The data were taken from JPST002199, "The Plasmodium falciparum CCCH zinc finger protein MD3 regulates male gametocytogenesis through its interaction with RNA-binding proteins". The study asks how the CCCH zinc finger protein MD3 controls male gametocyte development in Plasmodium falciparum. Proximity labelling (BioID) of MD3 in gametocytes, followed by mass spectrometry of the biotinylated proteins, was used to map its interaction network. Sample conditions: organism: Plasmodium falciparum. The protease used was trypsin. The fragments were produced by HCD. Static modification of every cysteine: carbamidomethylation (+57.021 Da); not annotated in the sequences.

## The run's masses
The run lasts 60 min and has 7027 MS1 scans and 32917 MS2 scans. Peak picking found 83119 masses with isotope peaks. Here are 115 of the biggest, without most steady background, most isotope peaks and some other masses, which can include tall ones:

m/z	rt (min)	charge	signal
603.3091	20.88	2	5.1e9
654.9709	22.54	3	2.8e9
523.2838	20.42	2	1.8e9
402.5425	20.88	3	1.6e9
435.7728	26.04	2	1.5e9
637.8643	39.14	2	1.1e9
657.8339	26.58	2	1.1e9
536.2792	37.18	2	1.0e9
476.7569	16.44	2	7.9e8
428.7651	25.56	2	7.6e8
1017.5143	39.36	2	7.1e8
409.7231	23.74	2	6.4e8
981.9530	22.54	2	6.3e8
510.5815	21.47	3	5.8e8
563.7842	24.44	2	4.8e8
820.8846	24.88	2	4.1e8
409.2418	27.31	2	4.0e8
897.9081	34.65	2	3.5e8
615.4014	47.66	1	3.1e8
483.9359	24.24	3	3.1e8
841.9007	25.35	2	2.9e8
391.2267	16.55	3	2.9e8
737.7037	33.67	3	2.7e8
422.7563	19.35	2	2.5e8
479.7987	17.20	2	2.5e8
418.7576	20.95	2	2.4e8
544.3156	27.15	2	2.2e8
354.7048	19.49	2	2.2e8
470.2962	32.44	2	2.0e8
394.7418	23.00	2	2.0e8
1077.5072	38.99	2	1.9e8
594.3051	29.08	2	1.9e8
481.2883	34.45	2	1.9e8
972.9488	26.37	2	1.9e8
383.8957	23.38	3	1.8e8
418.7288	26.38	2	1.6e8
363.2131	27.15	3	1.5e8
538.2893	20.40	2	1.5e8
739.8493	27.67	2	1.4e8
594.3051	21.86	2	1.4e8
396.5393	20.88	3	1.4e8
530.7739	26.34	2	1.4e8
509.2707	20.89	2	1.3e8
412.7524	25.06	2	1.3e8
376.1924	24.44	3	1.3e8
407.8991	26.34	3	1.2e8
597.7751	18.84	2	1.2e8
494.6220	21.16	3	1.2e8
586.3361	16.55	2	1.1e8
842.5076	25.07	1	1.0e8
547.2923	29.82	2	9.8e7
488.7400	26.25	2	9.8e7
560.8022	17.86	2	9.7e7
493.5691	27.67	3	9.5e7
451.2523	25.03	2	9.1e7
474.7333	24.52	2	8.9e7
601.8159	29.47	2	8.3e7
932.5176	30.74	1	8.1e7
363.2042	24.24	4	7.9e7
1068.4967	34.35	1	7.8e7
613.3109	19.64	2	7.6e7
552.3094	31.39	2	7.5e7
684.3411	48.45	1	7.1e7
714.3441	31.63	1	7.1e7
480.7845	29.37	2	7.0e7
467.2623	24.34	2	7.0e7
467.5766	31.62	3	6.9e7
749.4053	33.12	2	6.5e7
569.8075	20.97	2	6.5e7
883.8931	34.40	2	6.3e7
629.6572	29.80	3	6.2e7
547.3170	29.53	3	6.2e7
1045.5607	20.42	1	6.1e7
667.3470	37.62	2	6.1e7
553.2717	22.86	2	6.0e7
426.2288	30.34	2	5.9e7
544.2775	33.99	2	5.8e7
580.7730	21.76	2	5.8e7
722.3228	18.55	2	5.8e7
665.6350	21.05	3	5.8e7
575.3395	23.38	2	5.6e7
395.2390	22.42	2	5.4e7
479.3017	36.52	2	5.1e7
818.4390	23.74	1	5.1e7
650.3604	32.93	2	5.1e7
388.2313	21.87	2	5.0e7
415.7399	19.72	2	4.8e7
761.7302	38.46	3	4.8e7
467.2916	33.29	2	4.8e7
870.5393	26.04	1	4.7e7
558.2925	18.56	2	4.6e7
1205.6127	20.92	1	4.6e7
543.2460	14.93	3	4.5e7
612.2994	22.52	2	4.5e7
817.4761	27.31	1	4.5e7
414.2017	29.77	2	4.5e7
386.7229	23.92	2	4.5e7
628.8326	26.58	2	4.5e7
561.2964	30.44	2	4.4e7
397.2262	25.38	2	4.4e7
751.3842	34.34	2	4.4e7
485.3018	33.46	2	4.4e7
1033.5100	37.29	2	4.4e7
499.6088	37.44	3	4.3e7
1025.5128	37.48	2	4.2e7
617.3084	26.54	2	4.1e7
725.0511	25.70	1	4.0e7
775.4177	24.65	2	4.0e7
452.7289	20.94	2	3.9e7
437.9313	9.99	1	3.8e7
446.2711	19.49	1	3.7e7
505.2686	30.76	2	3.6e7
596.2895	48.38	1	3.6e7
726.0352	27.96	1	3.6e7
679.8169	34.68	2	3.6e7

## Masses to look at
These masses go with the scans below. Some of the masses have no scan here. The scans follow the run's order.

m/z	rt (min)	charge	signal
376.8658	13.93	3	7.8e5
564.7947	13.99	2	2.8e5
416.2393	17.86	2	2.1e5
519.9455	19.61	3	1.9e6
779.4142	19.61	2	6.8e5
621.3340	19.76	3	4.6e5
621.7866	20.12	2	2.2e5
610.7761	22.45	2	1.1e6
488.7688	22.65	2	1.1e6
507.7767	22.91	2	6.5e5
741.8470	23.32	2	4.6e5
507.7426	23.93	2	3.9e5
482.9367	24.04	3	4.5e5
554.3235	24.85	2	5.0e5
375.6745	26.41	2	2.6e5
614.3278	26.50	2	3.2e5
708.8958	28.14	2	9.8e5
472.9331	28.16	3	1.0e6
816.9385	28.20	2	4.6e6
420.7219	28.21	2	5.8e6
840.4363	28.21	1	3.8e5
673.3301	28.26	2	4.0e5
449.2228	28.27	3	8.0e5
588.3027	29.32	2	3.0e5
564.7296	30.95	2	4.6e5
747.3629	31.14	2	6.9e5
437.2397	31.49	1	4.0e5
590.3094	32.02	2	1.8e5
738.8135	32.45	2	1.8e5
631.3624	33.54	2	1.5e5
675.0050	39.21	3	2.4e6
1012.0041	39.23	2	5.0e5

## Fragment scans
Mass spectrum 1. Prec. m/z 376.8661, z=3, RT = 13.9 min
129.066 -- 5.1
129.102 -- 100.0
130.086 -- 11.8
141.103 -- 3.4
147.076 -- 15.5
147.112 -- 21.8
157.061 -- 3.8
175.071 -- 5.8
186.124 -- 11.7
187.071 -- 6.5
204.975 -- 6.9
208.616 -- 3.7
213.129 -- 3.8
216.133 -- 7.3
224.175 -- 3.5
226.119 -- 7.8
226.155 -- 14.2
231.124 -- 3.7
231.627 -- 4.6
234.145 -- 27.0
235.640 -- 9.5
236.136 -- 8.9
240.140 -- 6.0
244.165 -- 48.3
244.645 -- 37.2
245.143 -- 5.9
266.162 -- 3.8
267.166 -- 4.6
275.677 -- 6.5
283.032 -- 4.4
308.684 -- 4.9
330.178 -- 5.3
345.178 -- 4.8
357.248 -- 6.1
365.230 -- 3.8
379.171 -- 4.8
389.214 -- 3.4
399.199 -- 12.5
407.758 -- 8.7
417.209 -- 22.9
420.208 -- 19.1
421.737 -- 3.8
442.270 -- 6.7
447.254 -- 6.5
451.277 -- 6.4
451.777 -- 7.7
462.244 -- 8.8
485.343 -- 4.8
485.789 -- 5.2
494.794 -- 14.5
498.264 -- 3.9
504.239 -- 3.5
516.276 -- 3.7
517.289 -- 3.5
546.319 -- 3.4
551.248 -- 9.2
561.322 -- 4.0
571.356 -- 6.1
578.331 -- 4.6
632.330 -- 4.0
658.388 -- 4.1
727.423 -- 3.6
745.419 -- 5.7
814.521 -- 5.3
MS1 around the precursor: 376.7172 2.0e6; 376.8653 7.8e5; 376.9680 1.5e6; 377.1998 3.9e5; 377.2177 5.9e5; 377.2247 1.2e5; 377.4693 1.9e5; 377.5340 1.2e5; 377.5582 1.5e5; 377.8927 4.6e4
ID: KHVNVMGESK [0.99]
Peak labels:
y1-H2O	129.102
y2	234.145
y1	147.112
y4	420.208
y1-NH3	130.086
y5	551.248
b4-NH3	462.244
y2-H2O	216.133
b4²⁺	240.140
y3-H2O	345.178
b4-NH3²⁺	231.627
b5-NH3	561.322
b2	266.162
b3	365.230

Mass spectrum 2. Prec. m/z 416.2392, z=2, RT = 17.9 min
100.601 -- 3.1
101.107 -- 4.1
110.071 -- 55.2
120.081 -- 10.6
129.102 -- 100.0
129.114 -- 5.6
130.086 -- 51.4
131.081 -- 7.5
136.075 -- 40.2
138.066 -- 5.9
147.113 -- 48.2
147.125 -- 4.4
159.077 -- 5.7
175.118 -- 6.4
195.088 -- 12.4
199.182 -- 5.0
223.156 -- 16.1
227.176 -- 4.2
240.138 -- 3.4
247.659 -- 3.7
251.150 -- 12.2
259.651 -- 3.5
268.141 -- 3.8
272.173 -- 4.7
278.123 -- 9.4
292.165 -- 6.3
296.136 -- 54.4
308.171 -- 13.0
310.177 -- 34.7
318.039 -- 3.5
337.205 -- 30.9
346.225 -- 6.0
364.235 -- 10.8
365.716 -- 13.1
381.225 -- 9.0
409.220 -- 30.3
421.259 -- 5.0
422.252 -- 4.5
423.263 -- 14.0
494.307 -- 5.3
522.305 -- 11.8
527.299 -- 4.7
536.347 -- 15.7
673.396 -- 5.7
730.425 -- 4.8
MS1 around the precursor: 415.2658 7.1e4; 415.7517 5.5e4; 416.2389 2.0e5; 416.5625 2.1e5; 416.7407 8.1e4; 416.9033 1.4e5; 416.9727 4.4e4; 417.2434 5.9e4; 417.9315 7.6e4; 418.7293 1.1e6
ID: LHGTLYK [0.50]; alternatively LHGTIYK [0.50]
Leucine and isoleucine cannot be told apart here.
Peak labels (top candidate):
y1-H2O	129.102
immonium H	110.071
HGT internal	296.136
y1-NH3	130.086
y1	147.113
immonium Y	136.075
y2	310.177
b4	409.220
a2	223.156
y3	423.263
b3	308.171
HG internal	195.088
b2	251.150
b5	522.305
HGT-H2O internal	278.123
a4	381.225
GT-CO internal	131.081
y2-H2O	292.165
GT internal	159.077
a5	494.307
immonium K	101.107

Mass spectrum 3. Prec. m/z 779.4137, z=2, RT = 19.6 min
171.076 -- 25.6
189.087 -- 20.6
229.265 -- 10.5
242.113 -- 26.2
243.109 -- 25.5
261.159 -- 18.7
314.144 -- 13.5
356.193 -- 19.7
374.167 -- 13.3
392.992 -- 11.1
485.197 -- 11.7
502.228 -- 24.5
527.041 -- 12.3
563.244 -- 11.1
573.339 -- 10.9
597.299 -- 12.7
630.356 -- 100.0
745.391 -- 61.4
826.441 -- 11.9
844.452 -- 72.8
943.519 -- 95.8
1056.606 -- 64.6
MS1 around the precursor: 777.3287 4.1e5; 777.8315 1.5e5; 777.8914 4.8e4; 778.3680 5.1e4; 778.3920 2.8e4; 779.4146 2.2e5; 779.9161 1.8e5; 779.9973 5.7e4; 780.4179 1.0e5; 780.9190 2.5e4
ID: STANQLVVDGPSKGGK [0.99]
Peak labels:
y7	630.356
y10	943.519
y9	844.452
y11	1056.606
y8	745.391
b3-H2O	242.113
b2-H2O	171.076
NQ internal	243.109
b5	502.228
b2	189.087
NQL internal	356.193
y3	261.159
ANQ internal	314.144
b4	374.167
b6-H2O	597.299
y9-H2O	826.441
b5-NH3	485.197
y6	573.339

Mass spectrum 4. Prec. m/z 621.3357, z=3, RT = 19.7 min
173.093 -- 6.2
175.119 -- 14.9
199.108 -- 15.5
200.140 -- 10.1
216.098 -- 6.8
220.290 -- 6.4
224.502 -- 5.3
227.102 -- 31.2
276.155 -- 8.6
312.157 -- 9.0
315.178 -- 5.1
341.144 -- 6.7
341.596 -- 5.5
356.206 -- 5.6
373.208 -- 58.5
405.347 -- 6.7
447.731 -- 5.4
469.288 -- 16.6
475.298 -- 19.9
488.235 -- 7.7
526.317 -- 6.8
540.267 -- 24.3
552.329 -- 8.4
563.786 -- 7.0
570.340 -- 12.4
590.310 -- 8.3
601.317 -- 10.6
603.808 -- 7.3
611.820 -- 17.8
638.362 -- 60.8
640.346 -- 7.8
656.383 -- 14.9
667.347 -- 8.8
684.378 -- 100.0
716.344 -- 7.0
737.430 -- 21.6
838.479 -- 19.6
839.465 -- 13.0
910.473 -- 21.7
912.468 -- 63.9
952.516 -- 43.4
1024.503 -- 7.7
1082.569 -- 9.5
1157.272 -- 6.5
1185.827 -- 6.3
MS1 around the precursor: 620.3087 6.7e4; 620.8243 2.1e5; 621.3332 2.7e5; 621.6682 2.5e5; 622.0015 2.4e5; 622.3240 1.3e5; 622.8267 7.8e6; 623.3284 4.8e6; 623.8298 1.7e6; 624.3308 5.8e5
ID: RQAITNPENTVYATKR [0.99]
Peak labels:
b6	684.378
y5	638.362
y8	952.516
PE internal	227.102
b8	910.473
y6	737.430
y4	475.298
y7	838.479
b4	469.288
PE-CO internal	199.108
y1	175.119
a6	656.383
b5	570.340
b6-NH3	667.347
b5-H2O	552.329
TN internal	216.098
NPE internal	341.144
AT internal	173.093
b3	356.206

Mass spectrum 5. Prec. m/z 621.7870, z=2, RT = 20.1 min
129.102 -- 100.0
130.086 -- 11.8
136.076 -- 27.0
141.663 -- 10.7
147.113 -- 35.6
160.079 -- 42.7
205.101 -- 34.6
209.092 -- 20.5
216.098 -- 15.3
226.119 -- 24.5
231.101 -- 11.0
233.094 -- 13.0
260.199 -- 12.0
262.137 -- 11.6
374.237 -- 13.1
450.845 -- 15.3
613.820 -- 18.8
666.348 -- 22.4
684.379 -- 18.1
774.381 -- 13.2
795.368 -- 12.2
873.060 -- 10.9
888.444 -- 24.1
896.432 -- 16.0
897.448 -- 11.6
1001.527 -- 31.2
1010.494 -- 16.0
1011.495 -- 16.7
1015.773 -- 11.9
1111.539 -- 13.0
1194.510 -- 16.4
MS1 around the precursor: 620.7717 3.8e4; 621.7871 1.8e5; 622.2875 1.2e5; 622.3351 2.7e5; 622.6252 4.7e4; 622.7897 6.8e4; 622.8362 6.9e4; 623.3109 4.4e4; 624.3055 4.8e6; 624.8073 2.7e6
ID: MTNTEYENIK [0.99]
Peak labels:
y1-H2O	129.102
y1	147.113
a2	205.101
immonium Y	136.076
y5	666.348
y8 M+1	1011.495
y7	896.432
y8	1010.494
y3	374.237
b2	233.094
y9	1111.539
y2	260.199
y1-NH3	130.086

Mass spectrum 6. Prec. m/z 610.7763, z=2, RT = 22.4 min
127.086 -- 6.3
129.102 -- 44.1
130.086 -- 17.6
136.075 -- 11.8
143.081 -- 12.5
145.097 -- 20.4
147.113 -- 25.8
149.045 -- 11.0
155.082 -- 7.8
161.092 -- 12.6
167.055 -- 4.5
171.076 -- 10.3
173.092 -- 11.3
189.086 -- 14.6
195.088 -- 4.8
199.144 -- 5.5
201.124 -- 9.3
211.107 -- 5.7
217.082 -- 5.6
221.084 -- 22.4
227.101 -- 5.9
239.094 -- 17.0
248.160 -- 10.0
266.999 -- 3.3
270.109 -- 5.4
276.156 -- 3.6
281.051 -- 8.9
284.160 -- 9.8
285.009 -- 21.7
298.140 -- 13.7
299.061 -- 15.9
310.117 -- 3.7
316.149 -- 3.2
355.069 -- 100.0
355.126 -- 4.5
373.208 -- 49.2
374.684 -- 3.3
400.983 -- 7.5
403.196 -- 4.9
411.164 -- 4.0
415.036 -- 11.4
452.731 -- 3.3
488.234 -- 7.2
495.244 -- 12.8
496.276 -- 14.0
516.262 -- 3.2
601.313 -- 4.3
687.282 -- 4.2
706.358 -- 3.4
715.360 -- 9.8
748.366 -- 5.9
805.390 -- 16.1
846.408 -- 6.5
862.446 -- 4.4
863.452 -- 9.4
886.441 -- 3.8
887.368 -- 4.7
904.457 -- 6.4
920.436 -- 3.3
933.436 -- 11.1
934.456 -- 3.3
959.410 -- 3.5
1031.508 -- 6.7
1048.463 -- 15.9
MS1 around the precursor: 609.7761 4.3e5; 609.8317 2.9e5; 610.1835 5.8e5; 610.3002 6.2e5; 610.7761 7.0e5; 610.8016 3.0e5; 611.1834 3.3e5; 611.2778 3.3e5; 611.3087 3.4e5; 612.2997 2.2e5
ID: ATDSMNLDPEK [0.99]
Peak labels:
y3	373.208
y1-H2O	129.102
y1	147.113
a2	145.097
y1-NH3	130.086
y9	1048.463
b2	173.092
y8	933.436
y6	715.360
b2-H2O	155.082
y4	488.234
y7	846.408
b3-H2O	270.109
y5	601.313
y2	276.156

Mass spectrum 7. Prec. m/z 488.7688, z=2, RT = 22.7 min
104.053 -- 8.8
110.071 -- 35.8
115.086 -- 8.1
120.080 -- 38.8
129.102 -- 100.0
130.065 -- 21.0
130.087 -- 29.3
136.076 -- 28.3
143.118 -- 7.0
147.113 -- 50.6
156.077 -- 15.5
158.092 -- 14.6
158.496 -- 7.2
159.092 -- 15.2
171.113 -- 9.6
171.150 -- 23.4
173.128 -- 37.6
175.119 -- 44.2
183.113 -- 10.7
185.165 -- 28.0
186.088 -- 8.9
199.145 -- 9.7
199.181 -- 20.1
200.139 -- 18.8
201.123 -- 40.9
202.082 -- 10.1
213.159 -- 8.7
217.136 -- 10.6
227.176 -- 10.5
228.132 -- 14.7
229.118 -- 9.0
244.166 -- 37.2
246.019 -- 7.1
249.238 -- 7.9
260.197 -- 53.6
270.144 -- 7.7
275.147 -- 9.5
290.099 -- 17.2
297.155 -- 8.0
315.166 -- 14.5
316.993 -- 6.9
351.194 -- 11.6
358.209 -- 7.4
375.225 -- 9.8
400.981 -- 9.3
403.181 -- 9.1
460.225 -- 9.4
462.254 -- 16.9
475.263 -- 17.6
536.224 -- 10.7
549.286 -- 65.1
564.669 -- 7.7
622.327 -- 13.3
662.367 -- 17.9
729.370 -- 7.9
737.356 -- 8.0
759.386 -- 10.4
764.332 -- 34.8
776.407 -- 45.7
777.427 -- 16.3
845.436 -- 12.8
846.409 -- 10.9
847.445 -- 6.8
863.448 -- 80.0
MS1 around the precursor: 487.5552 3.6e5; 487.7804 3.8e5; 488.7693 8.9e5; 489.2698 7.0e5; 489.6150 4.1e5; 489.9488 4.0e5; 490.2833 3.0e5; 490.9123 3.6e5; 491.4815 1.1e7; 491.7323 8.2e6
ID: ISNISSDLK [0.99]
Peak labels:
y1-H2O	129.102
y8	863.448
y5	549.286
y2	260.197
y1	147.113
y7	776.407
b2	201.123
a2	173.128
y1-NH3	130.087
NI-CO internal	200.139
y6	662.367
SSD internal	290.099
y4	462.254
NI internal	228.132
b3	315.166
y8-H2O	845.436
y8-NH3	846.409
b2-H2O	183.113
y7-NH3	759.386
SN internal	202.082
y3	375.225
y5²⁺	275.147
ISSD internal	403.181
DL internal	229.118
b3-H2O	297.155

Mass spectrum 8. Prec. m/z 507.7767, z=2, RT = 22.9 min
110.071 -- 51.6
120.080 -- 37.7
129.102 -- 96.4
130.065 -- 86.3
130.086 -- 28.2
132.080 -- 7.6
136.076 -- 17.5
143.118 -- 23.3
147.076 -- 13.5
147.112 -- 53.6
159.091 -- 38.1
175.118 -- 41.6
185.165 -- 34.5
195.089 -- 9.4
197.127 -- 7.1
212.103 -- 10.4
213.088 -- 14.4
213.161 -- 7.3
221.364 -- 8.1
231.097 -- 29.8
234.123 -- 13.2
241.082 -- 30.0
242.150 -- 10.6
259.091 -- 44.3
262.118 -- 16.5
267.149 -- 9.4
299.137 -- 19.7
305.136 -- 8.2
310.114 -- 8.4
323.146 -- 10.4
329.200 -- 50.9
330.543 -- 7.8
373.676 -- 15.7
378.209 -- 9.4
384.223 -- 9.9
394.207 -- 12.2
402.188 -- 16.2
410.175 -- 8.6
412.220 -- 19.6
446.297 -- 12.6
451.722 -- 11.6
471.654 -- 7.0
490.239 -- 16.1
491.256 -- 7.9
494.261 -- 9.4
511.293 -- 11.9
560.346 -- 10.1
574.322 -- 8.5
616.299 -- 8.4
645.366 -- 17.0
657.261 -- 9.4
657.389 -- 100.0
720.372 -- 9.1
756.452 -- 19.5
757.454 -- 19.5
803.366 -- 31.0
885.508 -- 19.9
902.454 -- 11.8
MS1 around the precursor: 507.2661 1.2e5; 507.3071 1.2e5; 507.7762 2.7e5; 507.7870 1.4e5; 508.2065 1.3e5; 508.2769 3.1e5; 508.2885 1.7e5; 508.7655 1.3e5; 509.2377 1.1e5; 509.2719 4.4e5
ID: EEVPNSIVK [0.99]
Peak labels:
y6	657.389
y1-H2O	129.102
y1	147.112
y6²⁺	329.200
b2	259.091
b2-H2O	241.082
a2	231.097
y1-NH3	130.086
y8	885.508
PNS internal	299.137
PNSI internal	412.220
y7	756.452
y4	446.297
y5	560.346

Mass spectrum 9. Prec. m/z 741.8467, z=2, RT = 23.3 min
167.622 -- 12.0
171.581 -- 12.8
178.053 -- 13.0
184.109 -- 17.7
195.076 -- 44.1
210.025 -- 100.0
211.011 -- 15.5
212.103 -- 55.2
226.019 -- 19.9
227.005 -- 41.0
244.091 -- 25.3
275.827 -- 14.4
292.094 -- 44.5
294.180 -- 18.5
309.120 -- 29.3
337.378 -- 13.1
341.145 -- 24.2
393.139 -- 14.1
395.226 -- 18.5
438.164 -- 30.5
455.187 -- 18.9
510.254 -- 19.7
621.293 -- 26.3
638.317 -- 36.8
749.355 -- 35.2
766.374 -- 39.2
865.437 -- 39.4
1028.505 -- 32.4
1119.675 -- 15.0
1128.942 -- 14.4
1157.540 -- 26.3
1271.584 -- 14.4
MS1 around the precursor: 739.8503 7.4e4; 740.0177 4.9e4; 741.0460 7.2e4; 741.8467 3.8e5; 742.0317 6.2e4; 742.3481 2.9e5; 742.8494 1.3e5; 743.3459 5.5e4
ID: NPNEYVQQDTFK [0.99]
Peak labels:
b2	212.103
b2-NH3	195.076
y7	865.437
y6	766.374
y5	638.317
y6-NH3	749.355
y8	1028.505
b4-NH3	438.164
b3-NH3	309.120
y5-NH3	621.293
y9	1157.540
NE internal	244.091
PNE internal	341.145
y4	510.254
b4	455.187
y3	395.226
y2	294.180
a2	184.109
y10	1271.584

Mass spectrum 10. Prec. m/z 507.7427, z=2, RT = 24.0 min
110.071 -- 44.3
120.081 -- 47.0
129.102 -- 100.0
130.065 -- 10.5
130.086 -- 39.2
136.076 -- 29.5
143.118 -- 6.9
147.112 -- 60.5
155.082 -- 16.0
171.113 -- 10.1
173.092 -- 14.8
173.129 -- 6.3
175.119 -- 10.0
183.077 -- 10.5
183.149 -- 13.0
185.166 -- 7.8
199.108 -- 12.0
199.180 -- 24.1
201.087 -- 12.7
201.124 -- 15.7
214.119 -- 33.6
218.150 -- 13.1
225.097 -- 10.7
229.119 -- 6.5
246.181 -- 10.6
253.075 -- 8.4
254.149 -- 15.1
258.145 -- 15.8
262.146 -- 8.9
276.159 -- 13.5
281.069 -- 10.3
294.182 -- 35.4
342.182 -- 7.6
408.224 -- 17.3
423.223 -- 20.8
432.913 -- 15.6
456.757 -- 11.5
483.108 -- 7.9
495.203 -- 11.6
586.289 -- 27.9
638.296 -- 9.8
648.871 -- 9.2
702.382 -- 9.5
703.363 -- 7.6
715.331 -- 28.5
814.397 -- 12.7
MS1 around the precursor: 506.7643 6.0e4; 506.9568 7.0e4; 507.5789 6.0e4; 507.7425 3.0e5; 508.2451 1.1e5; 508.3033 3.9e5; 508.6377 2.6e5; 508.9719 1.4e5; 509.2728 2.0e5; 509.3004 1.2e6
ID: EAVEYFEK [0.99]
Peak labels:
y1-H2O	129.102
y1	147.112
immonium F	120.081
y1-NH3	130.086
immonium Y	136.076
y5	715.331
y4	586.289
y3	423.223
y2-H2O	258.145
a2	173.092
y2	276.159
b2	201.087
y6	814.397
b2-H2O	183.077

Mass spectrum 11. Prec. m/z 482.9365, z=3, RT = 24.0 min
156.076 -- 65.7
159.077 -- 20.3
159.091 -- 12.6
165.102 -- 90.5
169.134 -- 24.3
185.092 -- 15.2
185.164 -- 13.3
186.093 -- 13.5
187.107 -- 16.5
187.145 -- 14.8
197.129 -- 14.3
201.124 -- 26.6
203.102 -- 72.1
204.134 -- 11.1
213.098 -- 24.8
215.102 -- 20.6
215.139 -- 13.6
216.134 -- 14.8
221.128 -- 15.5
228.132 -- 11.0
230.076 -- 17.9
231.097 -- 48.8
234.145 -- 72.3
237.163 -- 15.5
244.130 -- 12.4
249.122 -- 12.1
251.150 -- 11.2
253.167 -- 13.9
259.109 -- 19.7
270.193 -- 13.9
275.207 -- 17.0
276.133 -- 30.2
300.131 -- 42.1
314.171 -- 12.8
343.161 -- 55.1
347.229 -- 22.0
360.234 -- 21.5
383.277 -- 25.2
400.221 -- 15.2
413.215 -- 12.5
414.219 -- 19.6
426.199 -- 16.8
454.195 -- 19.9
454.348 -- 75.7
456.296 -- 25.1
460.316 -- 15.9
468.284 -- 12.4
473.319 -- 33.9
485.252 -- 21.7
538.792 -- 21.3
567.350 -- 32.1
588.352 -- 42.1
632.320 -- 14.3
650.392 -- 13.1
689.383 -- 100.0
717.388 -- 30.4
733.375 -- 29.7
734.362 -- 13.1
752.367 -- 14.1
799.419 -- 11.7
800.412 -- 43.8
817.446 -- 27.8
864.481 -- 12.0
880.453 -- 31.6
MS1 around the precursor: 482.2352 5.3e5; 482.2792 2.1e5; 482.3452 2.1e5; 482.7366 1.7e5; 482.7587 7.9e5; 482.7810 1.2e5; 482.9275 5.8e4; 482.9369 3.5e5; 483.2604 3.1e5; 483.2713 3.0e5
ID: KLEPVYEDLGRK [0.98]
Peak labels:
y5	588.352
y4	473.319
b5	567.350
y7	880.453
y6	717.388
y4-NH3	456.296
y3	360.234
y9²⁺	538.792
y4²⁺	237.163
b4	468.284

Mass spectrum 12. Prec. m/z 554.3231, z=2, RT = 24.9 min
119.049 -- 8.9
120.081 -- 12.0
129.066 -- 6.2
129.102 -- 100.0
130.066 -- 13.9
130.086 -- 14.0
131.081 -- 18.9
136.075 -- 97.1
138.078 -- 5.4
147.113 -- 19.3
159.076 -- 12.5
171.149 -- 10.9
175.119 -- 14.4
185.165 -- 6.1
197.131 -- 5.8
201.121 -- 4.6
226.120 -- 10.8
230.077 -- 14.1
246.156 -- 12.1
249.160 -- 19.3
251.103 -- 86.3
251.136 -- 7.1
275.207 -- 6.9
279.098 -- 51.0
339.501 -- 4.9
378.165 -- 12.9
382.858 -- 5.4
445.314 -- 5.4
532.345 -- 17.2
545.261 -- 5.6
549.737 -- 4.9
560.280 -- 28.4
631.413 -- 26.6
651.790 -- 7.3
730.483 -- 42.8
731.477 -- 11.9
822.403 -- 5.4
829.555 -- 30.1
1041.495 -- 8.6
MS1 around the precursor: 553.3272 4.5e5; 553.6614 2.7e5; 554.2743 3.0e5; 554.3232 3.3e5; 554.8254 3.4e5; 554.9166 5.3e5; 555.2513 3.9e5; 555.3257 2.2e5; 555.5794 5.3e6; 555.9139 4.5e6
ID: DYVVVSGLKK [0.99]
Peak labels:
y1-H2O	129.102
immonium Y	136.075
a2	251.103
b2	279.098
y7	730.483
y8	829.555
y6	631.413
y1	147.113
y5	532.345
y1-NH3	130.086
b3	378.165
y2	275.207
y4	445.314

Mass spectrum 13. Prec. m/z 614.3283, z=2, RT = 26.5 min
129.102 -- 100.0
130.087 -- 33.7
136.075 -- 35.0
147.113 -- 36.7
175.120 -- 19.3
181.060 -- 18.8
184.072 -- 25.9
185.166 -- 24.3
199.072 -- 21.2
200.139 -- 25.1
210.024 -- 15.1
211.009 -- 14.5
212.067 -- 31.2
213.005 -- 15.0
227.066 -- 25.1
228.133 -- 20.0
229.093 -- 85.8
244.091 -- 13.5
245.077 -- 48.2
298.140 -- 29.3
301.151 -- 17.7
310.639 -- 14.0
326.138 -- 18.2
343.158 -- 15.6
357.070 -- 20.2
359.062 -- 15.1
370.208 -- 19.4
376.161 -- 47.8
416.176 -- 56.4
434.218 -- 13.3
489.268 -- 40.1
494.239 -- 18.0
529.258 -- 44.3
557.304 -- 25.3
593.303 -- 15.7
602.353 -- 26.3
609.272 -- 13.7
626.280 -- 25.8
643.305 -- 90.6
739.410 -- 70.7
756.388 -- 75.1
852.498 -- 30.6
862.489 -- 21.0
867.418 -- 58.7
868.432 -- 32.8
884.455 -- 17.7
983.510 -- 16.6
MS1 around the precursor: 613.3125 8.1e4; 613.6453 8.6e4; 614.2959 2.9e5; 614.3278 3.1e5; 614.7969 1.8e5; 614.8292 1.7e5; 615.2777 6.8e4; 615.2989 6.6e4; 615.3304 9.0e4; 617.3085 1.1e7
ID: NNFIHIENVK [0.99]
Peak labels:
y1-H2O	129.102
b2	229.093
y6	739.410
b3	376.161
y4	489.268
y1	147.113
y1-NH3	130.087
b7	868.432
b2-NH3	212.067
y7	852.498
y5	602.353
y9²⁺	557.304
y6²⁺	370.208
HIEN internal	494.239
b5-NH3	609.272

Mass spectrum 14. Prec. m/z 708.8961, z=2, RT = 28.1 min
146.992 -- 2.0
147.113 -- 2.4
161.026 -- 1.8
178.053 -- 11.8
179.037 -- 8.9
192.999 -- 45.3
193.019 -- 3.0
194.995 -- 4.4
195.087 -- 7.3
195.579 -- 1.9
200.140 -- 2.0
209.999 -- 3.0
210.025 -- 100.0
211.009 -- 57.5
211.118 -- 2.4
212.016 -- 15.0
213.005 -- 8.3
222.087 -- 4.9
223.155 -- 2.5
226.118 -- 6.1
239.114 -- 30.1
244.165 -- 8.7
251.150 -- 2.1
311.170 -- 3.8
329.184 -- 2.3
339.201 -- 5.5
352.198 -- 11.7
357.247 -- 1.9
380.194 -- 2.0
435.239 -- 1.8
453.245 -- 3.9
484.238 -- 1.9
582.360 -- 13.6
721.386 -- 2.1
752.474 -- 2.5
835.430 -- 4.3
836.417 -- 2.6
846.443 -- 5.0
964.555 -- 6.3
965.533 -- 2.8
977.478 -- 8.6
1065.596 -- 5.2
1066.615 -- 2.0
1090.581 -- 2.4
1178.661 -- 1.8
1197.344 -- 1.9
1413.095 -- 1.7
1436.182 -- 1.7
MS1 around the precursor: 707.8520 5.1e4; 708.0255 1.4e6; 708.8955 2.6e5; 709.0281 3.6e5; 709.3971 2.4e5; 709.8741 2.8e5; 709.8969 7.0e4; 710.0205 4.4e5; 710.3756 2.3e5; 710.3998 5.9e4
ID: THITPDAVPQLPK [0.99]
Peak labels:
b2	239.114
y5	582.360
b3	352.198
y2	244.165
y9	964.555
PQL internal	339.201
y10	1065.596
b8	835.430
b4	453.245
y7	752.474
a2	211.118
y1	147.113
y3	357.247
y11	1178.661
b4-H2O	435.239

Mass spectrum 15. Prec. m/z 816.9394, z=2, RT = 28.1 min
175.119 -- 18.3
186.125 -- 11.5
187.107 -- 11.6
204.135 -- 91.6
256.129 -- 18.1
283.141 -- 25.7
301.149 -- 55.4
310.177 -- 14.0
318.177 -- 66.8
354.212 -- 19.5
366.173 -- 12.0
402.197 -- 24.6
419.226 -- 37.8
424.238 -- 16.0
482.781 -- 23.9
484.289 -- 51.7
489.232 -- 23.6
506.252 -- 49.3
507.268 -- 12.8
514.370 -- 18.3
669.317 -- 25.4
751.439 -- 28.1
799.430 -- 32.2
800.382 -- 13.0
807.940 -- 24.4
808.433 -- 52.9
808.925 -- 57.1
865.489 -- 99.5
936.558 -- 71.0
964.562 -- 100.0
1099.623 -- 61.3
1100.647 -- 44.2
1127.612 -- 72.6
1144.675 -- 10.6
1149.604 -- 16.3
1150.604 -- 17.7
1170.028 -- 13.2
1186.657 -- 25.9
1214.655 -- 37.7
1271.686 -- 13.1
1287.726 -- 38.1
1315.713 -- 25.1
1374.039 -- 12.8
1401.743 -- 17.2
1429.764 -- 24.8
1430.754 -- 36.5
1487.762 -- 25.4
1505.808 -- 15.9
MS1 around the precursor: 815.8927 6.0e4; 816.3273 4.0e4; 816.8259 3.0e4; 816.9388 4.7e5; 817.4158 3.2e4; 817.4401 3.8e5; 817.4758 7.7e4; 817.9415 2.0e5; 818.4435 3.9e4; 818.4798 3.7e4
ID: [Acetyl]-ATIRPVANVYSTNGK [0.99]
Peak labels:
b9	964.562
b8	865.489
y2	204.135
b10	1127.612
a9	936.558
y3	318.177
a10	1099.623
y3-NH3	301.149
prec-NH3²⁺	808.433
b4	484.289
y5	506.252
y4	419.226
b11	1214.655
b7	751.439
a11	1186.657
y6	669.317
b12	1315.713
b13	1429.764
y4-NH3	402.197
prec-H2O²⁺	807.940
b9²⁺	482.781
y5-NH3	489.232
y11 M+1	1150.604
y13-NH3	1401.743
y11	1149.604
b8-H2O²⁺	424.238
b3-H2O	310.177
a2	187.107
y2-H2O	186.125

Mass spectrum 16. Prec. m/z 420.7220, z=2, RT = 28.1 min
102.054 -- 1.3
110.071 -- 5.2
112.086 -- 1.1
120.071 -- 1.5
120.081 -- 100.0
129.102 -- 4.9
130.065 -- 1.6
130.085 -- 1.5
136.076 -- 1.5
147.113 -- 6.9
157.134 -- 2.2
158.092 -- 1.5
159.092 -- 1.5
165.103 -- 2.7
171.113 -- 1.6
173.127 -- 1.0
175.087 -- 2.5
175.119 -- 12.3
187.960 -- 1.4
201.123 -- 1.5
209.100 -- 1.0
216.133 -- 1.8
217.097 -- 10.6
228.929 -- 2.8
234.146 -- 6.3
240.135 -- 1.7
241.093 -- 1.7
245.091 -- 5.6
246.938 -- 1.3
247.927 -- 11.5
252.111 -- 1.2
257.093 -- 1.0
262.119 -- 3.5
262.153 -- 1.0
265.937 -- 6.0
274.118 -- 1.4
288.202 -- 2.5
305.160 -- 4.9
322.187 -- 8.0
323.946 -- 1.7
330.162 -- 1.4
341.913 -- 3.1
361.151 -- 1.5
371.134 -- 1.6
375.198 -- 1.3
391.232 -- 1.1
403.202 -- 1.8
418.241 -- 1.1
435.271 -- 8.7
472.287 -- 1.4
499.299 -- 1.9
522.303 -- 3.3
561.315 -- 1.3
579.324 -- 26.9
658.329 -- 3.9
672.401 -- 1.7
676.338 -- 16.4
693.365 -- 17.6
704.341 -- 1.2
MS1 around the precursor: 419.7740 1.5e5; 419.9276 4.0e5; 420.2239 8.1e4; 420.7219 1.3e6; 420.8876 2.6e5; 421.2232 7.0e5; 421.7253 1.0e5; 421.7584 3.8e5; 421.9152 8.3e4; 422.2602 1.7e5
ID: FNGSIFR [0.99]
Peak labels:
immonium F	120.081
y5	579.324
y6	693.365
y6-NH3	676.338
y1	175.119
y3	435.271
y2	322.187
b2-NH3	245.091
y2-NH3	305.160
b2	262.119
y4	522.303
SI internal	201.123
y1-NH3	158.092
y5-H2O	561.315
immonium R-NH3	112.086
y3-NH3	418.241
SI-CO internal	173.127

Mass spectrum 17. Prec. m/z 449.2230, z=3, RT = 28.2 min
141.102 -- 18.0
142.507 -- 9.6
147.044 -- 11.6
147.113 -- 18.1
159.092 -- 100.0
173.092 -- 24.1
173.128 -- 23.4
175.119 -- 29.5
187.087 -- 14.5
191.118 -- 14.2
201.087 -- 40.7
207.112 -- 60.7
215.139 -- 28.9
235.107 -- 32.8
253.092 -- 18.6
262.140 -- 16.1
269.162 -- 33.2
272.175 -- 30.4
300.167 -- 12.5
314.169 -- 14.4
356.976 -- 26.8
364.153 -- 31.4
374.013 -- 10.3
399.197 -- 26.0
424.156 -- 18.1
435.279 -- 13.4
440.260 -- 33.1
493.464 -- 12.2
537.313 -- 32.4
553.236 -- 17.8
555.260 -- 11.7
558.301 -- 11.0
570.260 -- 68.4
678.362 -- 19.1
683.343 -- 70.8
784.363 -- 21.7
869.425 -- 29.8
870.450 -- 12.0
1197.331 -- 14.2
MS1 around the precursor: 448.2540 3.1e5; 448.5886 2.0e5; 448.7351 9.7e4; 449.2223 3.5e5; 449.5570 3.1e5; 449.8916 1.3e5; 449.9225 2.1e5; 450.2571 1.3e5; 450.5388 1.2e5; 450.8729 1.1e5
ID: YAELWIGNHDK [0.99]
Peak labels:
immonium W	159.092
y6	683.343
y5	570.260
a2	207.112
AE internal	201.087
b2	235.107
b3	364.153
y7	869.425
y3	399.197
AE-CO internal	173.092
HD internal	253.092
GNHD internal	424.156
y1	147.113
y5-NH3	553.236
y2	262.140
AEL internal	314.169

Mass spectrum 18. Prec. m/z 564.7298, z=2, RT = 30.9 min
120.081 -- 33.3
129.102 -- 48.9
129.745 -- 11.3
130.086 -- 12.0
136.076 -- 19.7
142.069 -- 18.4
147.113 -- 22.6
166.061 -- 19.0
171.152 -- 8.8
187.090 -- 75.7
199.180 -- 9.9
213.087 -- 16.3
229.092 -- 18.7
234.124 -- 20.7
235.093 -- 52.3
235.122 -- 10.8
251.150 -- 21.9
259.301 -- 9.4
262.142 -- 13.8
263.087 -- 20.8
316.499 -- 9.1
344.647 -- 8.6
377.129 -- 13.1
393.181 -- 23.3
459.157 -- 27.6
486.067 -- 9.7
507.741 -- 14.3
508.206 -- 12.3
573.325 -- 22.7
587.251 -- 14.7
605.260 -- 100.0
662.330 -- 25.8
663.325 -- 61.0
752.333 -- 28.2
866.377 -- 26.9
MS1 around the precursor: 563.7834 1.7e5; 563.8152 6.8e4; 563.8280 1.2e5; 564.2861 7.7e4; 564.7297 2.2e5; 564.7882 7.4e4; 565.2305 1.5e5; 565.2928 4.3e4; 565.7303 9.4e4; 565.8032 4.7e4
ID: MMNFPDMDK [0.99]
Peak labels:
y5	605.260
a2	235.093
y1-H2O	129.102
immonium F	120.081
y6	752.333
PDMD internal	459.157
y7	866.377
y3	393.181
y1	147.113
b2	263.087
PD internal	213.087
y5-H2O	587.251
y2	262.142
b3	377.129
y4	508.206
y1-NH3	130.086

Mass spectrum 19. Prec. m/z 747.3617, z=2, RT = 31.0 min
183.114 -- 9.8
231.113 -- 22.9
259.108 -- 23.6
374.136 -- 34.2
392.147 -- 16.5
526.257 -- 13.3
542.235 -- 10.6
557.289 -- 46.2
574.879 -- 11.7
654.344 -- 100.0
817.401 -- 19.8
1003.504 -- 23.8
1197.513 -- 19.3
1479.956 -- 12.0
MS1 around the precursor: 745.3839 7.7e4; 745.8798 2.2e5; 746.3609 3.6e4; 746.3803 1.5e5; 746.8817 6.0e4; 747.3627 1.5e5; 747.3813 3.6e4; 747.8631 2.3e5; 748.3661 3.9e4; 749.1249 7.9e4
ID: EFDVSVYPPPSEK [0.90]
Peak labels:
y6	654.344
y5	557.289
b3-H2O	374.136
y9	1003.504
b2-H2O	259.108
y7	817.401
b3	392.147

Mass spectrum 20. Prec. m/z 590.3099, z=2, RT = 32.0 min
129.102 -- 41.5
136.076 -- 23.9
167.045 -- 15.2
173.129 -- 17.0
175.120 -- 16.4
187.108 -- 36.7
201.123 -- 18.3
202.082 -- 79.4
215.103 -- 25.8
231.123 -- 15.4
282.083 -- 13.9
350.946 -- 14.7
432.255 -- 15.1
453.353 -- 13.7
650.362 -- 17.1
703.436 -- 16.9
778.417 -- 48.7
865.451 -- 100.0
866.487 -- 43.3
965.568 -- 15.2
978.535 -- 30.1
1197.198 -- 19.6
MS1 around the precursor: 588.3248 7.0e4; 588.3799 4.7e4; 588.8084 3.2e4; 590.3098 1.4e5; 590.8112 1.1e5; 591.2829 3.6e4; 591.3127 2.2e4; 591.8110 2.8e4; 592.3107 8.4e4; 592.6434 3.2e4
ID: SNLSGAFASLGR [0.99]
Peak labels:
y9	865.451
b2	202.082
y8	778.417
y10	978.535
LS internal	201.123
y6	650.362
LS-CO internal	173.129
y1	175.120
y4	432.255

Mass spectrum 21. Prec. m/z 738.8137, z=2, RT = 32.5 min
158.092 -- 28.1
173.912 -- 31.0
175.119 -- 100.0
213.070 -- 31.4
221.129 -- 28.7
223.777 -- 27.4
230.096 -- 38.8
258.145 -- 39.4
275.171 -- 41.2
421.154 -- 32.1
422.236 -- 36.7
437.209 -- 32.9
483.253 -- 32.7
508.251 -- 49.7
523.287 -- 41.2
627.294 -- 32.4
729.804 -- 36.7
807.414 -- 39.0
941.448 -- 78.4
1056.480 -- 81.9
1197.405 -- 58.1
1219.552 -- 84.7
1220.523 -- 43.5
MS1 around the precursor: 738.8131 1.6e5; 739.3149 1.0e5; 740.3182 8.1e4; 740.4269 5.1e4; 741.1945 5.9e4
ID: CPYDNYNIFDR [0.99]
Peak labels:
y1	175.119
y9	1219.552
y8	1056.480
y7	941.448
a2	230.096
prec-H2O²⁺	729.804
y3	437.209
b3	421.154
y1-NH3	158.092

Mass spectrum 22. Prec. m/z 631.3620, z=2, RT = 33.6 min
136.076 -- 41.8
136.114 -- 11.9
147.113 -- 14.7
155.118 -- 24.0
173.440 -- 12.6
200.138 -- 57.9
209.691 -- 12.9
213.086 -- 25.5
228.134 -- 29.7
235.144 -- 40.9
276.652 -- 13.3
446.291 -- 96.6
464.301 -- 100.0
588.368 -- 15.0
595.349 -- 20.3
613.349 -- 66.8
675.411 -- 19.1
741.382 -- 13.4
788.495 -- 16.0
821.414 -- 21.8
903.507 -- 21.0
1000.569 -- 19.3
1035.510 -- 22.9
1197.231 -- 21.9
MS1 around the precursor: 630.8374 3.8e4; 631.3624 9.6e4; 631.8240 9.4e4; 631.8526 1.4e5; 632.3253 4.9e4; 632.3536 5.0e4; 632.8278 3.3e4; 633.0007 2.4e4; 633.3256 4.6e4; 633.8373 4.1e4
ID: no confident match

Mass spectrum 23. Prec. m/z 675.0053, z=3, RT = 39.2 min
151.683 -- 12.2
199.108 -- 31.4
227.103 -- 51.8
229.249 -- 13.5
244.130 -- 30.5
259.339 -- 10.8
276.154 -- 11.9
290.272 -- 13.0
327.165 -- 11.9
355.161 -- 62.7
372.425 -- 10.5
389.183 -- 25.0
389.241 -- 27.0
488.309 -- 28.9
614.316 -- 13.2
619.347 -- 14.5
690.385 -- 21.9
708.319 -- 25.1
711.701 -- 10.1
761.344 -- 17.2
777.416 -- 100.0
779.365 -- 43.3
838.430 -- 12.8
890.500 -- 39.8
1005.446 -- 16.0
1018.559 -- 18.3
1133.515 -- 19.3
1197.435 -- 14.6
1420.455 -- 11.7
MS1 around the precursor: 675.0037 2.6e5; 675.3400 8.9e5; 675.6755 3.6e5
ID: DKDTTFAPEQISAMVLEK [0.99]
Peak labels:
y7	777.416
PEQ internal	355.161
b2-NH3	227.103
b7	779.365
y8	890.500
b2	244.130
y4	488.309
y3	389.241
b6	708.319
SAMV internal	389.183
y6	690.385
b10	1133.515
y9	1018.559
b7-H2O	761.344
b9	1005.446
y5	619.347
y11-NH3²⁺	614.316
y2	276.154

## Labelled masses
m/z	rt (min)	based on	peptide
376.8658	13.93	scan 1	KHVNVMGESK
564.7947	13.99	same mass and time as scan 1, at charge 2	KHVNVMGESK
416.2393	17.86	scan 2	LHGTLYK (I or L uncertain)
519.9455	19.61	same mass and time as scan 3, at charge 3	STANQLVVDGPSKGGK
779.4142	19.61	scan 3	STANQLVVDGPSKGGK
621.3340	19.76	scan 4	RQAITNPENTVYATKR
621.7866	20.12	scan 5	MTNTEYENIK
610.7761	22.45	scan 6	ATDSMNLDPEK
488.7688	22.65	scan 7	ISNISSDLK
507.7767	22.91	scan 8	EEVPNSIVK
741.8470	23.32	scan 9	NPNEYVQQDTFK
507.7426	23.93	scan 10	EAVEYFEK
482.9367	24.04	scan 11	KLEPVYEDLGRK
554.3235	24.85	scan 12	DYVVVSGLKK
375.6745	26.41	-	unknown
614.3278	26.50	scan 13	NNFIHIENVK
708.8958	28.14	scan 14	THITPDAVPQLPK
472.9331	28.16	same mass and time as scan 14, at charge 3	THITPDAVPQLPK
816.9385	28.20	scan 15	[Acetyl]-ATIRPVANVYSTNGK
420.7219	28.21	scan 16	FNGSIFR
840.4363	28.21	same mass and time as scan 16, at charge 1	FNGSIFR
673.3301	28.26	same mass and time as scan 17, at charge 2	YAELWIGNHDK
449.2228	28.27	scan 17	YAELWIGNHDK
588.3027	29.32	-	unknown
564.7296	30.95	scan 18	MMNFPDMDK
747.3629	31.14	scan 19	EFDVSVYPPPSEK
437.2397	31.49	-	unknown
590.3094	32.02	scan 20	SNLSGAFASLGR
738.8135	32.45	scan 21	CPYDNYNIFDR
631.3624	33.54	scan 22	unknown
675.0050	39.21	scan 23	DKDTTFAPEQISAMVLEK
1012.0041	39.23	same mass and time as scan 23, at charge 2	DKDTTFAPEQISAMVLEK